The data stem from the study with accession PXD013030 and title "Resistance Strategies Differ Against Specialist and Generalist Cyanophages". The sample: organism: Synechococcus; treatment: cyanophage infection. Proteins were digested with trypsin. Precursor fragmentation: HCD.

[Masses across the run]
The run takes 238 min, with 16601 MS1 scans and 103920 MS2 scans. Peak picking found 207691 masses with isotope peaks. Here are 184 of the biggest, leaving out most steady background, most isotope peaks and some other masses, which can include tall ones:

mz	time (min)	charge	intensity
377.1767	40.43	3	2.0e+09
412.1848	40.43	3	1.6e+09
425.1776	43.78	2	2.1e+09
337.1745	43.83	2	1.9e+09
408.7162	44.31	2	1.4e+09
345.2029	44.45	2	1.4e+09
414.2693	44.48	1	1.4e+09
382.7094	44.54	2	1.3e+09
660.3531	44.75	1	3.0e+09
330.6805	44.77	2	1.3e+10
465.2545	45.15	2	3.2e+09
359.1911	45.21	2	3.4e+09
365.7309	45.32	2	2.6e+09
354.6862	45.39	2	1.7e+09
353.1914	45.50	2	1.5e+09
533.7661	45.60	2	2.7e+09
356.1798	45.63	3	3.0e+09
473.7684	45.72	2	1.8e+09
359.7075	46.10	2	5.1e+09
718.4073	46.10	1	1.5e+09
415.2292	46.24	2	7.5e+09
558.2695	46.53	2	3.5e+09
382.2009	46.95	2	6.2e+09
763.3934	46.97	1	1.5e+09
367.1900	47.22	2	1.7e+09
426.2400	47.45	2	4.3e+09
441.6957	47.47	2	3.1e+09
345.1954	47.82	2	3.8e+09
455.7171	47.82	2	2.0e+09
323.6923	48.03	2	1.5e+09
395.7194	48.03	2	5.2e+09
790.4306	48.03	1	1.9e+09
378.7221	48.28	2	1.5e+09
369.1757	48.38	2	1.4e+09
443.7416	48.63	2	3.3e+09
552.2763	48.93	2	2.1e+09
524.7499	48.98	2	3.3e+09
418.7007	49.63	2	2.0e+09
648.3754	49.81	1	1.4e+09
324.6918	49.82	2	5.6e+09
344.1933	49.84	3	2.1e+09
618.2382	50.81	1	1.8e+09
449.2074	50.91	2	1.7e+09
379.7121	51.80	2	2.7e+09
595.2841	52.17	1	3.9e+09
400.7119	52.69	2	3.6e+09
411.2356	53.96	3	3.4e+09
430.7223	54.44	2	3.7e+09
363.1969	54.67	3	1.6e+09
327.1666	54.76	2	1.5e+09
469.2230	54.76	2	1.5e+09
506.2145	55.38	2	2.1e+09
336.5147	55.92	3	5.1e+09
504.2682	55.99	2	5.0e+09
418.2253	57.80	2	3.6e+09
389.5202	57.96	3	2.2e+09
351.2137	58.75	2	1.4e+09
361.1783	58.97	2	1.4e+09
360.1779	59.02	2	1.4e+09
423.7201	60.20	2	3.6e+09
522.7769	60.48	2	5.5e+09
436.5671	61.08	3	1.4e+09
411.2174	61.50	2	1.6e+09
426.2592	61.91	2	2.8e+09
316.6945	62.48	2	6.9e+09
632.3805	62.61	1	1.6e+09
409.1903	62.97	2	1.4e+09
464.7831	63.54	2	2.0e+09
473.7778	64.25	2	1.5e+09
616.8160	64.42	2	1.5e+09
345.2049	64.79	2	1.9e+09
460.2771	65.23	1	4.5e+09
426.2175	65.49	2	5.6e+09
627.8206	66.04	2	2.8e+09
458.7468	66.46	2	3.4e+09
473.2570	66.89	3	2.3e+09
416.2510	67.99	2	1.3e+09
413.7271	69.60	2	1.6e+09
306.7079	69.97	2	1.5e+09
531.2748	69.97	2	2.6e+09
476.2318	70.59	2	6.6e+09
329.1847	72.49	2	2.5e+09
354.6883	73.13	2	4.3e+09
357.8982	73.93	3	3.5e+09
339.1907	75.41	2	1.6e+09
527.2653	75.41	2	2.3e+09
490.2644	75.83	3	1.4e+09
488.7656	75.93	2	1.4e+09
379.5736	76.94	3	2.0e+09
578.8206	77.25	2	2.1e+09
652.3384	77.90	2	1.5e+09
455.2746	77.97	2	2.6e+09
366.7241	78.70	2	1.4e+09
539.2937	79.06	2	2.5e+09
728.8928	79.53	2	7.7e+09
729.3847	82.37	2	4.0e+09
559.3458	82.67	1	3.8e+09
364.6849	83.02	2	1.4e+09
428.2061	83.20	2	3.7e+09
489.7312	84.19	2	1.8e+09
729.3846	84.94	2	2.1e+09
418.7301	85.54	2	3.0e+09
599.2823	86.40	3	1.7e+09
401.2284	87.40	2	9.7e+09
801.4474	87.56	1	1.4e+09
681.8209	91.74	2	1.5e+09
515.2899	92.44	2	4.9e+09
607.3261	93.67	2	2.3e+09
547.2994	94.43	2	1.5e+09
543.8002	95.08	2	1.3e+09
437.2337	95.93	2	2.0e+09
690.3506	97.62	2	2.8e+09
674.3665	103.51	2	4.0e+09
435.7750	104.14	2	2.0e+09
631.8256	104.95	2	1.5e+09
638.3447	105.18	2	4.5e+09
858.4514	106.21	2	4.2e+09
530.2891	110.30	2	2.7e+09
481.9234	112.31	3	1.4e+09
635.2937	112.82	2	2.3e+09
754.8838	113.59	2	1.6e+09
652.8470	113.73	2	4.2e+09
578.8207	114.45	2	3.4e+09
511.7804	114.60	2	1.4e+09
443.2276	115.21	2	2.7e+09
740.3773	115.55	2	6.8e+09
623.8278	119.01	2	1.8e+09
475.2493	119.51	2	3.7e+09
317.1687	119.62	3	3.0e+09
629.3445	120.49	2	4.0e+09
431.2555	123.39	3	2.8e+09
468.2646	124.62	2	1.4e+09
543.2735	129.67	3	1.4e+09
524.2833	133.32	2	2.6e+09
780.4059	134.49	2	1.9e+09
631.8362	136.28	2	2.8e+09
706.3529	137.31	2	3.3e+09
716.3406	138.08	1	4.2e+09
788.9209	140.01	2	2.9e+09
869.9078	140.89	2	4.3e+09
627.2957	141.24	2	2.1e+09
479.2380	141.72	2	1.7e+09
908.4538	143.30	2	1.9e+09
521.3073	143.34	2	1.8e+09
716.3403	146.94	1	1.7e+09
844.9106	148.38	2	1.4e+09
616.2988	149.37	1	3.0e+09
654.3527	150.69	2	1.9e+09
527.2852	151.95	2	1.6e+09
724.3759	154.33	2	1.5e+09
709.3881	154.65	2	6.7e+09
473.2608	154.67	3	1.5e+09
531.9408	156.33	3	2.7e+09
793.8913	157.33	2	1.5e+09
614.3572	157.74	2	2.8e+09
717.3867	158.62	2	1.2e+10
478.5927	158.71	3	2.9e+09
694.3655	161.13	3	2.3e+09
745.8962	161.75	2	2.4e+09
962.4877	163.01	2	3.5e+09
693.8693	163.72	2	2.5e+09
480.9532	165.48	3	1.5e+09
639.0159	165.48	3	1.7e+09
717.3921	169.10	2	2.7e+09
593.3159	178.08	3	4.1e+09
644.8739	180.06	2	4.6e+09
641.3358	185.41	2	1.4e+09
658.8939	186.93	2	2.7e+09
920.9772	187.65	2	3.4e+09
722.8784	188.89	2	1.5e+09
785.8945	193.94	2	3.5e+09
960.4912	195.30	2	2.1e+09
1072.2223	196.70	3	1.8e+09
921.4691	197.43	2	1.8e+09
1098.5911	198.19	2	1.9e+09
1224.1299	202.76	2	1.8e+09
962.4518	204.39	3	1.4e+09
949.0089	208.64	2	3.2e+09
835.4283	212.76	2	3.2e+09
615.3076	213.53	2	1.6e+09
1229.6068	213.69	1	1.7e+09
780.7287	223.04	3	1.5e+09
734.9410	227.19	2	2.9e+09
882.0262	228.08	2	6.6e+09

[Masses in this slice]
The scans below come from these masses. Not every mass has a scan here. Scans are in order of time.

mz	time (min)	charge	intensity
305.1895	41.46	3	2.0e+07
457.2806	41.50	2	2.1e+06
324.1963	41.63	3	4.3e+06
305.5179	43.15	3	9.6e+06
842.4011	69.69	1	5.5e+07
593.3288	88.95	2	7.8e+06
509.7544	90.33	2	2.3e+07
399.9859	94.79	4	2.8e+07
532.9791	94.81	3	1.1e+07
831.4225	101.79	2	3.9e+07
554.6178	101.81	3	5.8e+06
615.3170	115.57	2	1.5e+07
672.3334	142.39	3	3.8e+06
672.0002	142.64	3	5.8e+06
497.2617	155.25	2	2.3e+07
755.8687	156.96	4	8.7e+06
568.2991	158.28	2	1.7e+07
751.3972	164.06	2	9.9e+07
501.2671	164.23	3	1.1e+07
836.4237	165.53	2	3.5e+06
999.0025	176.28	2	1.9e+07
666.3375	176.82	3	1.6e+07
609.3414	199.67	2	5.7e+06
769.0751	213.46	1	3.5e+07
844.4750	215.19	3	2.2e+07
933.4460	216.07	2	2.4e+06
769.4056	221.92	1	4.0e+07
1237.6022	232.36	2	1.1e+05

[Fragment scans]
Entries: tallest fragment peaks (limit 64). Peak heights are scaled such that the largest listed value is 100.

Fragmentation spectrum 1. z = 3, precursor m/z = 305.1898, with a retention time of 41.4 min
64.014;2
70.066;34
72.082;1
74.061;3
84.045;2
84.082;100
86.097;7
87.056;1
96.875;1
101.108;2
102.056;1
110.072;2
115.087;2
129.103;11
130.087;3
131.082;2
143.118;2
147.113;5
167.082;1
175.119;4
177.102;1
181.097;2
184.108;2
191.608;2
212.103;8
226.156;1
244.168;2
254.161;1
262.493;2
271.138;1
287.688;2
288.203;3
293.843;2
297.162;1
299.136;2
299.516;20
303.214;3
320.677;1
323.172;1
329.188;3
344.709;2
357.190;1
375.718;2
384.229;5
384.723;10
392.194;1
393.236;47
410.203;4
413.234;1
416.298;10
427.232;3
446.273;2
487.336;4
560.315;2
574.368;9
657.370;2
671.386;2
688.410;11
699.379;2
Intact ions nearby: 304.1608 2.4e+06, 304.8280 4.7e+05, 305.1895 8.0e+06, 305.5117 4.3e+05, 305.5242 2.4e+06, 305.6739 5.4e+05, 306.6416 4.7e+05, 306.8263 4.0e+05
Matched peaks:
84.082 immonium K-NH3
393.236 y7^2
70.066 immonium P
299.516 precursor-NH3^3
688.410 y6
129.103 y1-H2O
416.298 y3
384.723 y7-NH3^2
574.368 y5
212.103 int PN
86.097 immonium L/I
384.229 b7^2
147.113 y1
487.336 y4
410.203 b4-NH3
303.214 y2
74.061 y1^2
130.087 y1-NH3
427.232 b4
184.108 int PN-CO
101.108 a1
262.493 y7^3
299.136 int PNS
671.386 y6-NH3
344.709 y6^2
287.688 y5^2
375.718 b7-NH3^2
244.168 y4^2
226.156 b2
323.172 b3-NH3
87.056 immonium N
Peptide matches:
1) KPNSALRK - 0.99

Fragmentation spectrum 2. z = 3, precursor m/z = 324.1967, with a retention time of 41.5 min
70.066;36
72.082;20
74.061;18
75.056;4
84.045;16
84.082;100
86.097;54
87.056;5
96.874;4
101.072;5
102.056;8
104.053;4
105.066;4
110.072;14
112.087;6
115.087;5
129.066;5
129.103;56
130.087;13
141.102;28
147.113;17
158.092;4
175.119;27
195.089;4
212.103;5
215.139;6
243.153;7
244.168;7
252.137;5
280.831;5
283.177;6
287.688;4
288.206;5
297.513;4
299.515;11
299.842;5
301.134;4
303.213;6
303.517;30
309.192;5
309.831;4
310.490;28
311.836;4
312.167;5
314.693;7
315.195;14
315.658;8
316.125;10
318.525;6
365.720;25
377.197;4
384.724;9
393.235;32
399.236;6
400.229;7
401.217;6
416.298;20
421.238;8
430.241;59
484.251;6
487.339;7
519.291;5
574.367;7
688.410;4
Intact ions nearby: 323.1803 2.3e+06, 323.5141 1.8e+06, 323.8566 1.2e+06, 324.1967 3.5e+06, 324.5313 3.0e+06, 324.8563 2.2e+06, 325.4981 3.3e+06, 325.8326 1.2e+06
Relative to scan 1, the neutral mass is about 57.02 Da heavier. The peaks in common include that scan's y2, y3, y4, y4^2, y5, y5^2, y6 and y7^2. Moved by the same mass: that scan's b2 to 283.177, b4 to 484.251.
Matched peaks:
84.082 immonium K-NH3
129.103 y1-H2O
86.097 immonium L/I
70.066 immonium P
393.235 y7^2
416.298 y3
74.061 y1^2
147.113 y1
130.087 y1-NH3
384.724 y7-NH3^2
574.367 y5
244.168 y4^2
487.339 y4
283.177 b2
484.251 b4
303.213 y2
112.087 immonium R-NH3
318.525 precursor-NH3^3
87.056 immonium N
287.688 y5^2
688.410 y6
Peptide matches:
1) K[Carbamidomethyl]PNSALRK - 0.50
2) [Carbamidomethyl]-KPNSALRK - 0.35
The fragments leave the site open.

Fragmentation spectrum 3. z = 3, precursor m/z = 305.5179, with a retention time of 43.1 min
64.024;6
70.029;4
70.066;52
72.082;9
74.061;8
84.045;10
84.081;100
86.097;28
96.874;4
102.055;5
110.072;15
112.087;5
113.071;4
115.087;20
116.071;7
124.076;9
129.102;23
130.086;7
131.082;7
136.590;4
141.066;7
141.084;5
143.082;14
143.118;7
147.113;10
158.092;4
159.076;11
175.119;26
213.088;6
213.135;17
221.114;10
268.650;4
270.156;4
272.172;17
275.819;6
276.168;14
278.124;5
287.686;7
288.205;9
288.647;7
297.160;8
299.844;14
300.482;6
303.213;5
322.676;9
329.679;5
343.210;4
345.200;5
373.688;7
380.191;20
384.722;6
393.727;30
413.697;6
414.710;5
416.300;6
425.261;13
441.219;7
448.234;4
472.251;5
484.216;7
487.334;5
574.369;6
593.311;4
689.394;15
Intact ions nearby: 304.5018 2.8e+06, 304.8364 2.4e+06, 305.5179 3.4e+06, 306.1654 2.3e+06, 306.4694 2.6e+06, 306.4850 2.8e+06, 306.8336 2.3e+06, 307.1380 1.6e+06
Against scan 1, the neutral mass is about 0.98 Da heavier. Shared peaks include scan 1's y1, y1^2, y2, y3, y4, y5 and y5^2. Shifted by that mass, divided by the ion's charge: that scan's b7^2 to 384.722, y6 to 689.394, y6^2 to 345.200, y7^2 to 393.727.
Matched peaks:
84.081 immonium K-NH3
70.066 immonium P
393.727 y7^2
86.097 immonium L/I
129.102 y1-H2O
689.394 y6
299.844 precursor-NH3^3
147.113 y1
74.061 y1^2
130.086 y1-NH3
287.686 y5^2
384.722 b7^2
574.369 y5
416.300 y3
112.087 immonium R-NH3
345.200 y6^2
487.334 y4
303.213 y2
Peptide matches:
1) KPN[Deamidated]SALRK - 0.99

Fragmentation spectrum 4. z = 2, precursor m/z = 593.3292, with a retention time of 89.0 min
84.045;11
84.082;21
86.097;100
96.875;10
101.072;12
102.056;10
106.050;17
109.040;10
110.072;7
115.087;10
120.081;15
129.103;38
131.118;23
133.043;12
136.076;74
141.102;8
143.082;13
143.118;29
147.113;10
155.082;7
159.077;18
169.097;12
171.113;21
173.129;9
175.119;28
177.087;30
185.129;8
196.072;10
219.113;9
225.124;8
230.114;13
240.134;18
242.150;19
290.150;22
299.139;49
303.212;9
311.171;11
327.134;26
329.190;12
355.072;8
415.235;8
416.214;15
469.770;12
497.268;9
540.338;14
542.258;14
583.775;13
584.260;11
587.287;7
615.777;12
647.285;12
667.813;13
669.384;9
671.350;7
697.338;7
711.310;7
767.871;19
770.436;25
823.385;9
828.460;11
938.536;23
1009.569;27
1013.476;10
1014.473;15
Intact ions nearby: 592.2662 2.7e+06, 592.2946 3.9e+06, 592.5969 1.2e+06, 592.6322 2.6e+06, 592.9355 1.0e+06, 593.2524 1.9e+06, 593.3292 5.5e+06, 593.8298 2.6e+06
Matched peaks:
86.097 immonium L/I
177.087 y2
1009.569 b10
770.436 b7
938.536 b9
84.082 immonium K-NH3
240.134 b2-H2O
159.077 y2-H2O
106.050 y1
416.214 y5
230.114 y3-H2O
101.072 immonium Q
469.770 b9^2
311.171 int PAAA
84.045 immonium E-H2O
102.056 immonium E
669.384 b6
Peptide matches:
1) KEIGLQTPAAAS - 0.90

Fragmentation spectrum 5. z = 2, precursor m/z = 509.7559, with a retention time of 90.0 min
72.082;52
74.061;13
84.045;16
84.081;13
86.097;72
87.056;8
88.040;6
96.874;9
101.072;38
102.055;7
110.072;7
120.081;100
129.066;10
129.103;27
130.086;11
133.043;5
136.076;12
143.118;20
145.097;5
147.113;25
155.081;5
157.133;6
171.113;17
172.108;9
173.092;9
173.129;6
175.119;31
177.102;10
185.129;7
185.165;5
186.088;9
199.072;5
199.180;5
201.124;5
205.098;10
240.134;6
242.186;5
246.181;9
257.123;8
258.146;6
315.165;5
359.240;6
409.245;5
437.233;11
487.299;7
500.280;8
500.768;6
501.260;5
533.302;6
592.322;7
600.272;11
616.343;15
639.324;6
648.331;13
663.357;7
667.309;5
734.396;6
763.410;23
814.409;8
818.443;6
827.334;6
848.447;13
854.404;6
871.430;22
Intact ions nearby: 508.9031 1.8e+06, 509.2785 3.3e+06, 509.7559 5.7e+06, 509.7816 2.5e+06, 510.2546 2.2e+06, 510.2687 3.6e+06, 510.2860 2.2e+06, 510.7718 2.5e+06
Matched peaks:
120.081 immonium F
72.082 immonium V
101.072 immonium Q
129.103 y1-H2O
147.113 y1
871.430 y7
84.045 immonium Q-NH3
84.081 immonium K-NH3
136.076 immonium Y
130.086 y1-NH3
177.102 a2
205.098 b2
246.181 y2
814.409 y6
87.056 immonium N
854.404 y7-NH3
409.245 y3
Peptide matches:
1) FGNQYYVK - 0.99

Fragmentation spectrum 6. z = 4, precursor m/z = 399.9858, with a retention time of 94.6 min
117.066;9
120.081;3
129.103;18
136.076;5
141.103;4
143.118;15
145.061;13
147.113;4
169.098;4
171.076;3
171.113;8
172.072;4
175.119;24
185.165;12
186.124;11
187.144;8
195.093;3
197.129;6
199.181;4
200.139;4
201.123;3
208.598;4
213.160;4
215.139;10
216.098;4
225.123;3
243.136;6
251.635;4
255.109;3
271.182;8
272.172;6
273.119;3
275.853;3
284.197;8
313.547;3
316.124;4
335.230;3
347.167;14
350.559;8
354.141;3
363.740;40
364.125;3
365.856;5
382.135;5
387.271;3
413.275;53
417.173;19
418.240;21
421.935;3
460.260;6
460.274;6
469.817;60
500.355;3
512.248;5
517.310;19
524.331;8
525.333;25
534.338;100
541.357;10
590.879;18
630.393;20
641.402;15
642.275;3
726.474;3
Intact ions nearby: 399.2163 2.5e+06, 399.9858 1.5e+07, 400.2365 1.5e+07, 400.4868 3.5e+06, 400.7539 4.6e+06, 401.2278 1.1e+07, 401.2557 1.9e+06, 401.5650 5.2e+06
Matched peaks:
534.338 y9^2
469.817 y8^2
413.275 y7^2
363.740 y6^2
525.333 y9-H2O^2
175.119 y1
417.173 b5
590.879 y10^2
641.402 y11^2
145.061 b2
185.165 int LV-CO
186.124 int GK
215.139 int TL
541.357 y4
117.066 a2
271.182 y4^2
187.144 int TL-CO
524.331 y4-NH3
243.136 int LE
197.129 int TL-H2O
512.248 b6-H2O
316.124 b4
213.160 int LV
216.098 int NT
172.072 int GN
255.109 int GNT-H2O
335.230 y5^2
273.119 int GNT
313.547 y8^3
726.474 y6
642.275 b7-NH3
225.123 int LE-H2O
275.853 y7^3
Peptide matches:
1) SGGNTLELVGKPIRR - 0.99

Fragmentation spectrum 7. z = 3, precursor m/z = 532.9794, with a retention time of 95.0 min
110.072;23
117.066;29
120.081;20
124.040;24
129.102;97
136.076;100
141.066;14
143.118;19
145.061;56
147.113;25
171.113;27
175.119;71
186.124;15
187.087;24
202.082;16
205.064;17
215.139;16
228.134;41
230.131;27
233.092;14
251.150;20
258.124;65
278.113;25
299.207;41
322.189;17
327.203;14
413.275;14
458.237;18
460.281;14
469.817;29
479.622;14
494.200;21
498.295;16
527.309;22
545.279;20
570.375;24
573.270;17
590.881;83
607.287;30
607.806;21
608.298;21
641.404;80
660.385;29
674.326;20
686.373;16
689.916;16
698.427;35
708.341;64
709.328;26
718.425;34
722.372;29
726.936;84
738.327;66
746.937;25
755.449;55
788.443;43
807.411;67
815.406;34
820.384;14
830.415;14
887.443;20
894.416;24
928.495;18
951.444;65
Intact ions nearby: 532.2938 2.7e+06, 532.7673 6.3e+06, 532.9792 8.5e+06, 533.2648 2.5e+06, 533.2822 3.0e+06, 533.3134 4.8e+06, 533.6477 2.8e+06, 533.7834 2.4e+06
Same neutral mass as scan 6, in a different charge state and at about the same time. The peaks in common include that scan's b2, y1, y7^2, y8^2, y10^2 and y11^2.
Matched peaks:
726.936 y13^2
590.881 y10^2
641.404 y11^2
175.119 y1
145.061 b2
755.449 y14^2
698.427 y12^2
718.425 y13-NH3^2
117.066 a2
469.817 y8^2
746.937 y14-NH3^2
202.082 b3
689.916 y12-NH3^2
413.275 y7^2
Peptide matches:
1) SGGNTLELVGKPIRR - 0.99

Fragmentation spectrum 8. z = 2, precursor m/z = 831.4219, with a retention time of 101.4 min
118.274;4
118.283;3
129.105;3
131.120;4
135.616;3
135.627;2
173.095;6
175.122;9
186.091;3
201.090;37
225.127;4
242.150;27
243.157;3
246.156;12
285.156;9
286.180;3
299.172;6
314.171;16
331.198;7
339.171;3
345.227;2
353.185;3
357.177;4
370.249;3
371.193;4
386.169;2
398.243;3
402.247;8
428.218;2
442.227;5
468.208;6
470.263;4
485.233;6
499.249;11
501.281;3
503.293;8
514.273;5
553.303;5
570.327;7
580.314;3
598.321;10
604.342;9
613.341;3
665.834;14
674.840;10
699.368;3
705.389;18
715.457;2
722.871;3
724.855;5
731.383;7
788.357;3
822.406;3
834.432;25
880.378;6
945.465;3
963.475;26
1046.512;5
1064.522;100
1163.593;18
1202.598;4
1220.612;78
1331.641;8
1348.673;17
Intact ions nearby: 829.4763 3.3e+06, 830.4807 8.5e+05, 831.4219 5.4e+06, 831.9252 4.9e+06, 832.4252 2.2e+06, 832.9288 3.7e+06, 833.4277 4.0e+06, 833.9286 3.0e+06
Matched peaks:
1064.522 y10
1220.612 y12
242.150 int IQ
963.475 y9
834.432 y8
1163.593 y11
705.389 y7
1348.673 y13
314.171 b3
665.834 y13-H2O^2
246.156 y2
499.249 b5
674.840 y13^2
598.321 b6
604.342 y6
175.122 y1
285.156 int QGV
402.247 y4
503.293 y5
1331.641 y13-NH3
570.327 a6
731.383 y14^2
299.172 int IQG
442.227 b4
1046.512 y10-H2O
1202.598 y12-H2O
371.193 int EIQ
580.314 b6-H2O
699.368 b7
286.180 a3
398.243 int IQGV
353.185 int EIQ-H2O
722.871 y14-NH3^2
945.465 y9-H2O
345.227 y3
Peptide matches:
1) AEIQGVTEETTTGVAR - 0.99

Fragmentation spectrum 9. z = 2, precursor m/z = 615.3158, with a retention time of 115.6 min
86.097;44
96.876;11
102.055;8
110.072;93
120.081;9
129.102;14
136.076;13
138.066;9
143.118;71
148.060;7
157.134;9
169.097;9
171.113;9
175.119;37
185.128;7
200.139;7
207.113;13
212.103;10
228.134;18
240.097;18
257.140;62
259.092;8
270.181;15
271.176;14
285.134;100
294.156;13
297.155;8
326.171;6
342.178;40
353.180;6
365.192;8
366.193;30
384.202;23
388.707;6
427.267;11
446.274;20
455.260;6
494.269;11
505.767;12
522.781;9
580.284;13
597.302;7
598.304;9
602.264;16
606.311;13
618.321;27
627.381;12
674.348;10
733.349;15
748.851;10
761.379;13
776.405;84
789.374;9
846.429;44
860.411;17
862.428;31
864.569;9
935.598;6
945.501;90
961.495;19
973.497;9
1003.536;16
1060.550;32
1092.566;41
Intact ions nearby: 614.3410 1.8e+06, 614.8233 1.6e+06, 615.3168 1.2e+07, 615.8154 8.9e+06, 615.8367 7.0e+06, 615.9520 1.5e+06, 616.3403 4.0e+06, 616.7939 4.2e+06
Matched peaks:
285.134 b2
110.072 immonium H
945.501 y9
257.140 a2
846.429 y8
86.097 immonium L/I
1092.566 y10
175.119 y1
366.193 b3-H2O
618.321 y6
384.202 b3
446.274 y4
733.349 y7
271.176 y2-NH3
606.311 precursor-H2O^2
120.081 immonium F
Peptide matches:
1) HFVLDGDASLR - 0.99
Probable second peptide in the scan: LGVVTSELEQR (2+), giving b2 171.113, b3 270.181, y5 674.348, y6 761.379, y7 862.428, y8 961.495

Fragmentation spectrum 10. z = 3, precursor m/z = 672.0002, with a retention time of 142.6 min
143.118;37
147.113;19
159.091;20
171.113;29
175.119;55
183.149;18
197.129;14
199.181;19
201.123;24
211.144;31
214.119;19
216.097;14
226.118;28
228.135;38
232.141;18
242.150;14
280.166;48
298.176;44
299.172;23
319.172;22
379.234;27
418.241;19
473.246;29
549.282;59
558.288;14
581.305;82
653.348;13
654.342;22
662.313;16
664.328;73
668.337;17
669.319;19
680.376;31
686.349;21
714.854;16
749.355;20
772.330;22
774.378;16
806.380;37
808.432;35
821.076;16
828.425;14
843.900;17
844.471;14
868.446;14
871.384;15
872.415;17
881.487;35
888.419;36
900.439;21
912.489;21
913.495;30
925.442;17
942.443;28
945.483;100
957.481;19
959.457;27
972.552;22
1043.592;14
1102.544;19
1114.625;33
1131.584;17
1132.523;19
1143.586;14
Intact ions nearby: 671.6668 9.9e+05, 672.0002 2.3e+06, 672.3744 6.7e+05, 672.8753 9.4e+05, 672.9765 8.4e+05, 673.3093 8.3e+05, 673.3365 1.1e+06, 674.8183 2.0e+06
Matched peaks:
581.305 y5
664.328 y11^2
175.119 y1
808.432 y7
680.376 y6
319.172 y3
686.349 b7
669.319 b7-NH3
418.241 y4
1102.544 y9
232.141 y2
668.337 b7-H2O
714.854 y12^2
828.425 y14^2
Peptide matches:
1) AGQTNLTPQFM[Oxidation]QVYVSGR isolated at M+1 - 0.98

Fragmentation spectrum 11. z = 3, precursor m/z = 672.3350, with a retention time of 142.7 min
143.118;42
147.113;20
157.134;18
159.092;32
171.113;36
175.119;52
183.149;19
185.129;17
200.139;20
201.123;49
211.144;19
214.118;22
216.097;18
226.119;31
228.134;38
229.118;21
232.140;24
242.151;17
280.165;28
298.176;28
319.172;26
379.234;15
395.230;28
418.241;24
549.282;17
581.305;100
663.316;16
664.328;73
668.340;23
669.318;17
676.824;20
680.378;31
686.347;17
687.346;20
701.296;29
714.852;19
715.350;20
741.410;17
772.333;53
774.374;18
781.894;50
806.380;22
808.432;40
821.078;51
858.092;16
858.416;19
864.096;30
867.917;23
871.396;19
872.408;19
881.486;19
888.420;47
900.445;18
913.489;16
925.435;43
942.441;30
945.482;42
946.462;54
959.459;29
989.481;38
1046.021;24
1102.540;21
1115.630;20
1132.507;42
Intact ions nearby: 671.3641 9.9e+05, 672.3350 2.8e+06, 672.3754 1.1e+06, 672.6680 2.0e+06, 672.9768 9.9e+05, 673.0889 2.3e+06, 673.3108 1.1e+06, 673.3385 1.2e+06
Matched peaks:
581.305 y5
664.328 y11^2
175.119 y1
808.432 y7
680.378 y6
319.172 y3
232.140 y2
418.241 y4
668.340 b7-H2O
1102.540 y9
687.346 b7 isotope
715.350 y12^2 isotope
714.852 y12^2
669.318 b7-NH3
686.347 b7
Peptide matches:
1) AGQTNLTPQFM[Oxidation]QVYVSGR isolated at M+2 - 0.99

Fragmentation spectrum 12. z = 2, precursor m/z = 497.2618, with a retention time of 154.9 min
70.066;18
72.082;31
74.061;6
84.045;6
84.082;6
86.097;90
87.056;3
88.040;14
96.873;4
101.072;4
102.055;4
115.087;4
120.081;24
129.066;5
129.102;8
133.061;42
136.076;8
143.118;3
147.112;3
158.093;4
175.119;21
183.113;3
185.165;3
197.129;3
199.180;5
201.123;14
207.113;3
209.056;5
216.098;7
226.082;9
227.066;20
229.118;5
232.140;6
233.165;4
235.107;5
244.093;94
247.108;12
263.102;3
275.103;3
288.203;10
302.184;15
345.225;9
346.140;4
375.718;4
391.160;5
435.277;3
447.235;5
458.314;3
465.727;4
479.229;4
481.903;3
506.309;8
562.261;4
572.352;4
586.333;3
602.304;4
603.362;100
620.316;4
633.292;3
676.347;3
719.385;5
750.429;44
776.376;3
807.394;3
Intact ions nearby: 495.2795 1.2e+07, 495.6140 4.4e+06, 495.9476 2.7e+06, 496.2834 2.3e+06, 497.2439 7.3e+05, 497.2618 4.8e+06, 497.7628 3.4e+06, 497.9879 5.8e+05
Matched peaks:
603.362 y5
244.093 b2
86.097 immonium L/I
750.429 y6
120.081 immonium F
175.119 y1
227.066 b2-NH3
70.066 immonium P
302.184 y5^2
88.040 a1
288.203 y2
226.082 b2-H2O
506.309 y4
216.098 a2
84.045 immonium Q-NH3
391.160 b3
101.072 immonium Q
158.093 y1-NH3
375.718 y6^2
586.333 y5-NH3
Peptide matches:
1) DQFPAFIR - 0.99

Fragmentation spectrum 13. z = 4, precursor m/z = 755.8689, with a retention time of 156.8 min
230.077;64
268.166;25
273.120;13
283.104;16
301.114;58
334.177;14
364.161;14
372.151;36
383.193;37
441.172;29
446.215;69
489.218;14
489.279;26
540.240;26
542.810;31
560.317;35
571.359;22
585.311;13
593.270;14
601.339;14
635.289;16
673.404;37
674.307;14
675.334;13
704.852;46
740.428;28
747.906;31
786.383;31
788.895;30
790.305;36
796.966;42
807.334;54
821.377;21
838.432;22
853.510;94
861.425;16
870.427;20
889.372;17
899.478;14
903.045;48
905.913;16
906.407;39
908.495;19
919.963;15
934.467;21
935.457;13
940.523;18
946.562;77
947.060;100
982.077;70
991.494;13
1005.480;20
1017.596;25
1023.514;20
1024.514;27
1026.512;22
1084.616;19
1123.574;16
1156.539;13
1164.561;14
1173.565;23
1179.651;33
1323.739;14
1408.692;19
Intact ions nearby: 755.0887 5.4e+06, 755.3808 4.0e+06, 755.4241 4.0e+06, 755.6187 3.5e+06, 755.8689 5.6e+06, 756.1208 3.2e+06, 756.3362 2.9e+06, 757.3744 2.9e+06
Matched peaks: no assignments
Peptide matches: none found

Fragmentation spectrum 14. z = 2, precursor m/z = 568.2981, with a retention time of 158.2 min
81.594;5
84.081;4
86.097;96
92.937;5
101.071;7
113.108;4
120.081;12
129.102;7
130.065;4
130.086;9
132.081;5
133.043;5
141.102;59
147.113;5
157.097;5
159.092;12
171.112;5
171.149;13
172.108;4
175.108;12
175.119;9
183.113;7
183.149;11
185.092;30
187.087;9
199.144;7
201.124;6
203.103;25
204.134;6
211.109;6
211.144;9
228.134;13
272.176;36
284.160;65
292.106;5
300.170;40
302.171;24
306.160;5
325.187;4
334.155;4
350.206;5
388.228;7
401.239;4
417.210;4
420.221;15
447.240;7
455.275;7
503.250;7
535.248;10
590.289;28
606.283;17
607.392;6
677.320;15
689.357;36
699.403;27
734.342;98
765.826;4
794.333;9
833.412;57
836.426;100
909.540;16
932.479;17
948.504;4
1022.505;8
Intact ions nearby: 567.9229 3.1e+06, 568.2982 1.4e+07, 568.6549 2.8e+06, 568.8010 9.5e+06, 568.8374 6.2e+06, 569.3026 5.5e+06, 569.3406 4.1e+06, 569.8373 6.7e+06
Matched peaks:
836.426 y7
86.097 immonium L/I
300.170 b2
689.357 y6
272.176 a2
590.289 y5
159.092 immonium W
120.081 immonium F
175.119 y1
1022.505 y8
388.228 y3
447.240 b3
Peptide matches:
1) IWFVSDNVR - 0.99

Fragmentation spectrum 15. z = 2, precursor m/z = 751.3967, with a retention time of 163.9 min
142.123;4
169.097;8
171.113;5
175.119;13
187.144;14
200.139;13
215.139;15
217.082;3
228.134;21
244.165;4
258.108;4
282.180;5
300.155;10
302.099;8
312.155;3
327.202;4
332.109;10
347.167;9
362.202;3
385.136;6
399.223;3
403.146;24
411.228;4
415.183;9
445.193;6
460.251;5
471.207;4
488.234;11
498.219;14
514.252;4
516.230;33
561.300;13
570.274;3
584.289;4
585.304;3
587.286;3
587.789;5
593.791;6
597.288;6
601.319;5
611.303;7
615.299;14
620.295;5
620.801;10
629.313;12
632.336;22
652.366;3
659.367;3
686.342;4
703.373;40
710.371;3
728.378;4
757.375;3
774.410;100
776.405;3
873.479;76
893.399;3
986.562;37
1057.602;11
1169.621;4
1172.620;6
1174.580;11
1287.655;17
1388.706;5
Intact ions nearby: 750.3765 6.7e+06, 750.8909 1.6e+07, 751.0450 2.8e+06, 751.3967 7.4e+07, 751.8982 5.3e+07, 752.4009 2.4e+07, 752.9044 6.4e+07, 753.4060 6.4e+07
Matched peaks:
774.410 y8
873.479 y9
703.373 y7
986.562 y10
516.230 b5
403.146 int TDDA
632.336 y6
1287.655 y13
215.139 b2
498.219 b5-H2O
187.144 a2
175.119 y1
561.300 y5
629.313 b6
488.234 a5
1057.602 y11
300.155 int DAL
332.109 int TDD
347.167 y3
415.183 int DDAL
302.099 int DDA
611.303 b6-H2O
445.193 b4
1172.620 y12
601.319 a6
460.251 y4
1388.706 y14
171.113 int VA
686.342 y7-NH3
728.378 b7
312.155 b3-H2O
710.371 b7-H2O
217.082 int TD
399.223 int DALV
Peptide matches:
1) ITDDALVAAATLGDR - 0.99

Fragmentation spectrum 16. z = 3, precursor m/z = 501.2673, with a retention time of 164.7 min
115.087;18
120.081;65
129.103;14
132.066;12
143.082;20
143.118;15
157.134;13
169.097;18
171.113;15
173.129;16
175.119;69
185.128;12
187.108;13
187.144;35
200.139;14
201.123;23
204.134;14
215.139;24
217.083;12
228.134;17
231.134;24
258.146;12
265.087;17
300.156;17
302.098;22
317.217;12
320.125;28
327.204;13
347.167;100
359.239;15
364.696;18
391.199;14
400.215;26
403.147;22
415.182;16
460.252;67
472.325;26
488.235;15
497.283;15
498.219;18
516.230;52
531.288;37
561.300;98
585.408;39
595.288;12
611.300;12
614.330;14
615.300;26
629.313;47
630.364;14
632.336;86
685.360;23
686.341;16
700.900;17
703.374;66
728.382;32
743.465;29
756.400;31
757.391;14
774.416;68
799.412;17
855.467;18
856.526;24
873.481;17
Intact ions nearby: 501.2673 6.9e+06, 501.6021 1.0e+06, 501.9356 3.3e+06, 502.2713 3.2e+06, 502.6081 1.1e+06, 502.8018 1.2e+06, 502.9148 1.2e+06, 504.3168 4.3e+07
Same neutral mass as scan 15, at another charge. Shared peaks include that scan's y1, y3, y4, y5, y6, y7, y8 and y9.
Matched peaks:
347.167 y3
561.300 y5
632.336 y6
175.119 y1
774.416 y8
460.252 y4
703.374 y7
516.230 b5
629.313 b6
187.144 a2
728.382 b7
756.400 y8-H2O
215.139 b2
685.360 y7-H2O
302.098 int DDA
403.147 int TDDA
143.082 int AA
115.087 int AA-CO
855.467 y9-H2O
498.219 b5-H2O
300.156 int DAL
873.481 y9
415.182 int DDAL
686.341 y7-NH3
488.235 a5
143.118 int VA-CO
171.113 int VA
757.391 y8-NH3
614.330 y6-H2O
157.134 int AL-CO
217.083 int TD
185.128 int AL
611.300 b6-H2O
Peptide matches:
1) ITDDALVAAATLGDR - 0.99

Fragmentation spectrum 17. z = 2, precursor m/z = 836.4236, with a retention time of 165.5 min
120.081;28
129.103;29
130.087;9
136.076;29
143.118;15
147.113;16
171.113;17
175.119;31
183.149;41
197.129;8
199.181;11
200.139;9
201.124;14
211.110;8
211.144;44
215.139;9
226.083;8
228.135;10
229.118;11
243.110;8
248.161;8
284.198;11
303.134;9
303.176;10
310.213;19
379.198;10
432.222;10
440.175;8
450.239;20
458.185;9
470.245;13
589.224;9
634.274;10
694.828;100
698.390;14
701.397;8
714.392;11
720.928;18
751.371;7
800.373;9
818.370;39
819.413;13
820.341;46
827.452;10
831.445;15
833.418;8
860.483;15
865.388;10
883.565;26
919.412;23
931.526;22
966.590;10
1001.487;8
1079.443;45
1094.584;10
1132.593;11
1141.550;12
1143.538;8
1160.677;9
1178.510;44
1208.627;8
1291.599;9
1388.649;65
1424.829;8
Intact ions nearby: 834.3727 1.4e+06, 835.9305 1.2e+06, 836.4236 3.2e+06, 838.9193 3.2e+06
Matched peaks:
694.828 y12^2
1388.649 y12
820.341 y7
1079.443 y9
1178.510 y10
175.119 y1
919.412 y8
310.213 int PIV
171.113 b2
143.118 a2
470.245 int PIVC[Carbamidomethyl]
284.198 b3
634.274 y5
432.222 y3
303.176 y2
1291.599 y11
751.371 y13^2
Peptide matches:
1) GLIPIVC[Carbamidomethyl]VGESDEQR - 0.99

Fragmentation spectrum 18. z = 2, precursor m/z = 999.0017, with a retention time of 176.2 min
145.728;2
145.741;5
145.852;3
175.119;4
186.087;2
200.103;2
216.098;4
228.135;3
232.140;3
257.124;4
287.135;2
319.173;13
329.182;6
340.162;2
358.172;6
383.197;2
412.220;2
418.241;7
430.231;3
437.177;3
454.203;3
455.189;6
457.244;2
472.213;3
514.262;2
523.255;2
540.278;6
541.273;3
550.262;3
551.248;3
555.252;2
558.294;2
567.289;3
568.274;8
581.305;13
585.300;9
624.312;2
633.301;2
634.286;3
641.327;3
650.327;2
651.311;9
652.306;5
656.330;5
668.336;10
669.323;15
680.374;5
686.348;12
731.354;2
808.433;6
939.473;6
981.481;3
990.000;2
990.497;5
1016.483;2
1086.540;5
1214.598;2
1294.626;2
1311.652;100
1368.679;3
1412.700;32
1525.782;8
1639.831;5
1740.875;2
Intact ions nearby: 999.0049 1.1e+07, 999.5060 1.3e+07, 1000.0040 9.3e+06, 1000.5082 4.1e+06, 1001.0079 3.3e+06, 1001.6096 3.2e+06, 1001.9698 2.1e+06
Matched peaks:
1311.652 y11
1412.700 y12
669.323 b7-NH3
581.305 y5
319.173 y3
686.348 b7
668.336 b7-H2O
585.300 b6
568.274 b6-NH3
1525.782 y13
418.241 y4
939.473 y8
455.189 b5-NH3
358.172 b4
329.182 int TNL
808.433 y7
1086.540 y9
1639.831 y14
680.374 y6
990.497 precursor-H2O^2 isotope
656.330 y11^2
257.124 b3
216.098 int TN
175.119 y1
232.140 y2
567.289 b6-H2O
472.213 b5
454.203 b5-H2O
430.231 int TNLT
228.135 int NL
1214.598 y10
340.162 b4-H2O
731.354 int PQFMQV
990.000 precursor-H2O^2
287.135 int GQT
1740.875 y15
1294.626 y11-NH3
186.087 int GQ
457.244 int QTNL
Peptide matches:
1) AGQTNLTPQFMQVYVSGR - 0.99

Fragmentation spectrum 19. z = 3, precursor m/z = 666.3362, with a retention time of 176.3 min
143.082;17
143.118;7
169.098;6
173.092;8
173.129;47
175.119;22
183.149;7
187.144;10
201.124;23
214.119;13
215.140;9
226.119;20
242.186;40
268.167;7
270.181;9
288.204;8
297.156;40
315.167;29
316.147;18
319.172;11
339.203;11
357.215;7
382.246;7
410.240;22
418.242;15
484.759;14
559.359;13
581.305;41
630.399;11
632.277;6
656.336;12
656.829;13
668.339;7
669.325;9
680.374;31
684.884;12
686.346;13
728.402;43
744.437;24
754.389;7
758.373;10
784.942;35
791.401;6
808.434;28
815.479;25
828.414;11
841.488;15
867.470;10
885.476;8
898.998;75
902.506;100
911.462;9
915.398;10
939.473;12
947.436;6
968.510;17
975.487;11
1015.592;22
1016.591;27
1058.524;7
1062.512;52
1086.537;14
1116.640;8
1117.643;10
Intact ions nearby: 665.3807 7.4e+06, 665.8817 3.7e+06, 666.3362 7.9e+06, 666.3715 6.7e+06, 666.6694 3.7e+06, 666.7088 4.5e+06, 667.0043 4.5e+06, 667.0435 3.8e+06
The same neutral mass as scan 18, at another charge and at about the same time. The peaks in common include that scan's y3, y4, y5, y6, y7, y8, y9 and y11^2.
Matched peaks:
581.305 y5
680.374 y6
808.434 y7
175.119 y1
418.242 y4
1086.537 y9
686.346 b7
656.336 y11^2
939.473 y8
319.172 y3
911.462 b9
669.325 b7-NH3
754.389 y13-H2O^2
668.339 b7-H2O
1058.524 b10
791.401 y7-NH3
Peptide matches:
1) AGQTNLTPQFMQVYVSGR - 0.99
Probable second peptide in the scan: AAATISANASAIIR (2+), giving b2 143.082, b3 214.119, y2 288.204, b4 315.167, y5 559.359, y7 744.437, y8 815.479, y9 902.506, y10 1015.592, y11 1116.640

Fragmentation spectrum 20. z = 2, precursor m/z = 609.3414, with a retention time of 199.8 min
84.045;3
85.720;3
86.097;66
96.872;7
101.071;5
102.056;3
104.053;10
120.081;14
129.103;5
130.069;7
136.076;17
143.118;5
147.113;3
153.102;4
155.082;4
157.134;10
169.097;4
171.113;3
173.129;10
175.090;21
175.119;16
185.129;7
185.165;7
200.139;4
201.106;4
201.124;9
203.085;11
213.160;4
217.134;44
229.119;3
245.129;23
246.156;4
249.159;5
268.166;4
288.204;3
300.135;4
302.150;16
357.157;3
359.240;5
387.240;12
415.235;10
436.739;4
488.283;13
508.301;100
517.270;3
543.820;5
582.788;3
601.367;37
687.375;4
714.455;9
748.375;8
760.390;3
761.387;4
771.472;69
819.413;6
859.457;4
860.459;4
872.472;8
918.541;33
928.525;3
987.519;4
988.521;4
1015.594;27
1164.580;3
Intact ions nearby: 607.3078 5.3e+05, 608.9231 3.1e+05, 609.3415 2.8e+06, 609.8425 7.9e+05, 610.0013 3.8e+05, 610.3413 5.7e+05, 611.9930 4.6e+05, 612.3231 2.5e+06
Matched peaks:
508.301 y9^2
771.472 y7
86.097 immonium L/I
217.134 int PF-CO
601.367 y5
918.541 y8
1015.594 y9
245.129 int PF
175.090 a2
302.150 int PFG
175.119 y1
120.081 immonium F
488.283 y4
203.085 b2
415.235 int PFGI
104.053 immonium M
157.134 int IA-CO
714.455 y6
185.129 int IA
359.240 y3
543.820 y10^2
143.118 int GI-CO
246.156 y2
169.097 int AP
300.135 b3
84.045 immonium E-H2O
102.056 immonium E
171.113 int GI
Peptide matches:
1) MAPFGILEIAR - 0.99

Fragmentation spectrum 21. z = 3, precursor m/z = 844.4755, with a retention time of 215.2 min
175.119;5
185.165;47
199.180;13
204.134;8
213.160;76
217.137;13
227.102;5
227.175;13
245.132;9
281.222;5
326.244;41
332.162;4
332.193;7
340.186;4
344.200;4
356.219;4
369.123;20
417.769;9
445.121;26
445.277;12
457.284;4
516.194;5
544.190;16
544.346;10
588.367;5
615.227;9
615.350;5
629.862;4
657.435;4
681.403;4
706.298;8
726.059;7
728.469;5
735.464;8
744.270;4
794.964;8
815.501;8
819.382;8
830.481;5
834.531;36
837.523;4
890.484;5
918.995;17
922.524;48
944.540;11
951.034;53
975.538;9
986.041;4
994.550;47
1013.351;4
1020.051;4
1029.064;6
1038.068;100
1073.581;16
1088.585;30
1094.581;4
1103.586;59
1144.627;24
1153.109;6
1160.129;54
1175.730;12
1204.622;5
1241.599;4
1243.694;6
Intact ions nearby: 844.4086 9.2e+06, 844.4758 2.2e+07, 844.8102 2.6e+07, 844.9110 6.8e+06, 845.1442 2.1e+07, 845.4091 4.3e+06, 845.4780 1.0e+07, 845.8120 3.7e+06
Matched peaks:
1038.068 y20^2
213.160 b2
1103.586 y21^2
1160.129 y22^2
951.034 y18^2
922.524 y17^2
185.165 a2
994.550 y19^2
326.244 b3
834.531 y7
227.175 int II
217.137 int LM-CO
199.180 int II-CO
1175.730 y10
245.132 int LM
417.769 y7^2
735.464 y6
794.964 y14^2
1029.064 y20-H2O^2
830.481 y15^2
175.119 y1
588.367 y10^2
986.041 y19-NH3^2
332.162 int LMS
344.200 int VLM
457.284 b4
1094.581 y21-H2O^2
681.403 y12^2
Peptide matches:
1) IVLMSSGPSANIADIIDVPLPRPR - 0.99

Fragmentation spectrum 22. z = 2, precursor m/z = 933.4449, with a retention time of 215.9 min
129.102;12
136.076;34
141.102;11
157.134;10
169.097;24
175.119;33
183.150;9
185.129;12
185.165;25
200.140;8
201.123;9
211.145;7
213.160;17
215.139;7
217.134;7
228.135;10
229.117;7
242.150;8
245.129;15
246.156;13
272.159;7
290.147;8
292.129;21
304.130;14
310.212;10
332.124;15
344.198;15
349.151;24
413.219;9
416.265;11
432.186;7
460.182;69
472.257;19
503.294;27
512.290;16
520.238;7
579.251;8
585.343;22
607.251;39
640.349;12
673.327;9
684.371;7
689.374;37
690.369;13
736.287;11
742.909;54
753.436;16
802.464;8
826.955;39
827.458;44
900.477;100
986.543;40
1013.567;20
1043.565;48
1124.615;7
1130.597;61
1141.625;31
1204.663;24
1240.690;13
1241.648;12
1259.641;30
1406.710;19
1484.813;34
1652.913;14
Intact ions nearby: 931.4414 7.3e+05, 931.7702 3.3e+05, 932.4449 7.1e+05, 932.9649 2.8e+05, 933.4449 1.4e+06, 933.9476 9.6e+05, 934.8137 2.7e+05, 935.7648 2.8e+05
Matched peaks:
460.182 b4
1130.597 y11
1043.565 y10
986.543 y9
607.251 b5
689.374 y6
136.076 immonium Y
175.119 y1
1259.641 y12
503.294 y5
349.151 int GYQ
1406.710 y13
332.124 b3
304.130 a3
246.156 y2
416.265 y4
802.464 y7
242.150 int GLA
432.186 a4
Peptide matches:
1) [Gln->pyro-Glu]-QGYQFESGPSLWSGLAR - 0.99
Probable second peptide in the scan: VIPAPFVQIPLGITEDR (2+), giving b2 213.160, y2 290.147, b3 310.212, y4 520.238, y8 900.477, y9 1013.567, y10 1141.625, y11 1240.690, y13 1484.813, y15 1652.913

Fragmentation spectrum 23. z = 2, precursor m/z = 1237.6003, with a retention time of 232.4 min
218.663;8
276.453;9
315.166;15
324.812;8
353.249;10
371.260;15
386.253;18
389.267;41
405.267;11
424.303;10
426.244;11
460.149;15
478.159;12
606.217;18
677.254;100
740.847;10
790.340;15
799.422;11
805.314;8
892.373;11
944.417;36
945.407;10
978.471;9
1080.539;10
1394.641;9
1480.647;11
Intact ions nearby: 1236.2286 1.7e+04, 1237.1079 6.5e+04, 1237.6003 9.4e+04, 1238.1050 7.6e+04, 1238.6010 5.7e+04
Matched peaks: no assignments
Peptide matches: no reliable match

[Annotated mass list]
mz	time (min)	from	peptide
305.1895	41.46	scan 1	KPNSALRK
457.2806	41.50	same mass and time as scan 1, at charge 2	KPNSALRK
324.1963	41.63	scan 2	K[Carbamidomethyl]PNSALRK (site uncertain)
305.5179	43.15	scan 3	KPN[Deamidated]SALRK
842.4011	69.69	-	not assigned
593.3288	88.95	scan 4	KEIGLQTPAAAS
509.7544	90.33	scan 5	FGNQYYVK
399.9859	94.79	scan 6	SGGNTLELVGKPIRR
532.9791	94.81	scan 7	SGGNTLELVGKPIRR
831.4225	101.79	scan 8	AEIQGVTEETTTGVAR
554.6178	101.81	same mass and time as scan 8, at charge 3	AEIQGVTEETTTGVAR
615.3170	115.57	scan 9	HFVLDGDASLR
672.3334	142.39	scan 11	AGQTNLTPQFM[Oxidation]QVYVSGR isolated at M+2
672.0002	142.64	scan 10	AGQTNLTPQFM[Oxidation]QVYVSGR isolated at M+1
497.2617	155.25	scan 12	DQFPAFIR
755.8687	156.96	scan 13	not assigned
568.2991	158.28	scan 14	IWFVSDNVR
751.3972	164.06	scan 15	ITDDALVAAATLGDR
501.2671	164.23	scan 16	ITDDALVAAATLGDR
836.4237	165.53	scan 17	GLIPIVC[Carbamidomethyl]VGESDEQR
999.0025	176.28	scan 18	AGQTNLTPQFMQVYVSGR
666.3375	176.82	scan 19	AGQTNLTPQFMQVYVSGR
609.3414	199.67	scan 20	MAPFGILEIAR
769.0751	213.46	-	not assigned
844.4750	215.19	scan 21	IVLMSSGPSANIADIIDVPLPRPR
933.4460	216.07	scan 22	[Gln->pyro-Glu]-QGYQFESGPSLWSGLAR
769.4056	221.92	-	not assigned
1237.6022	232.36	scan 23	not assigned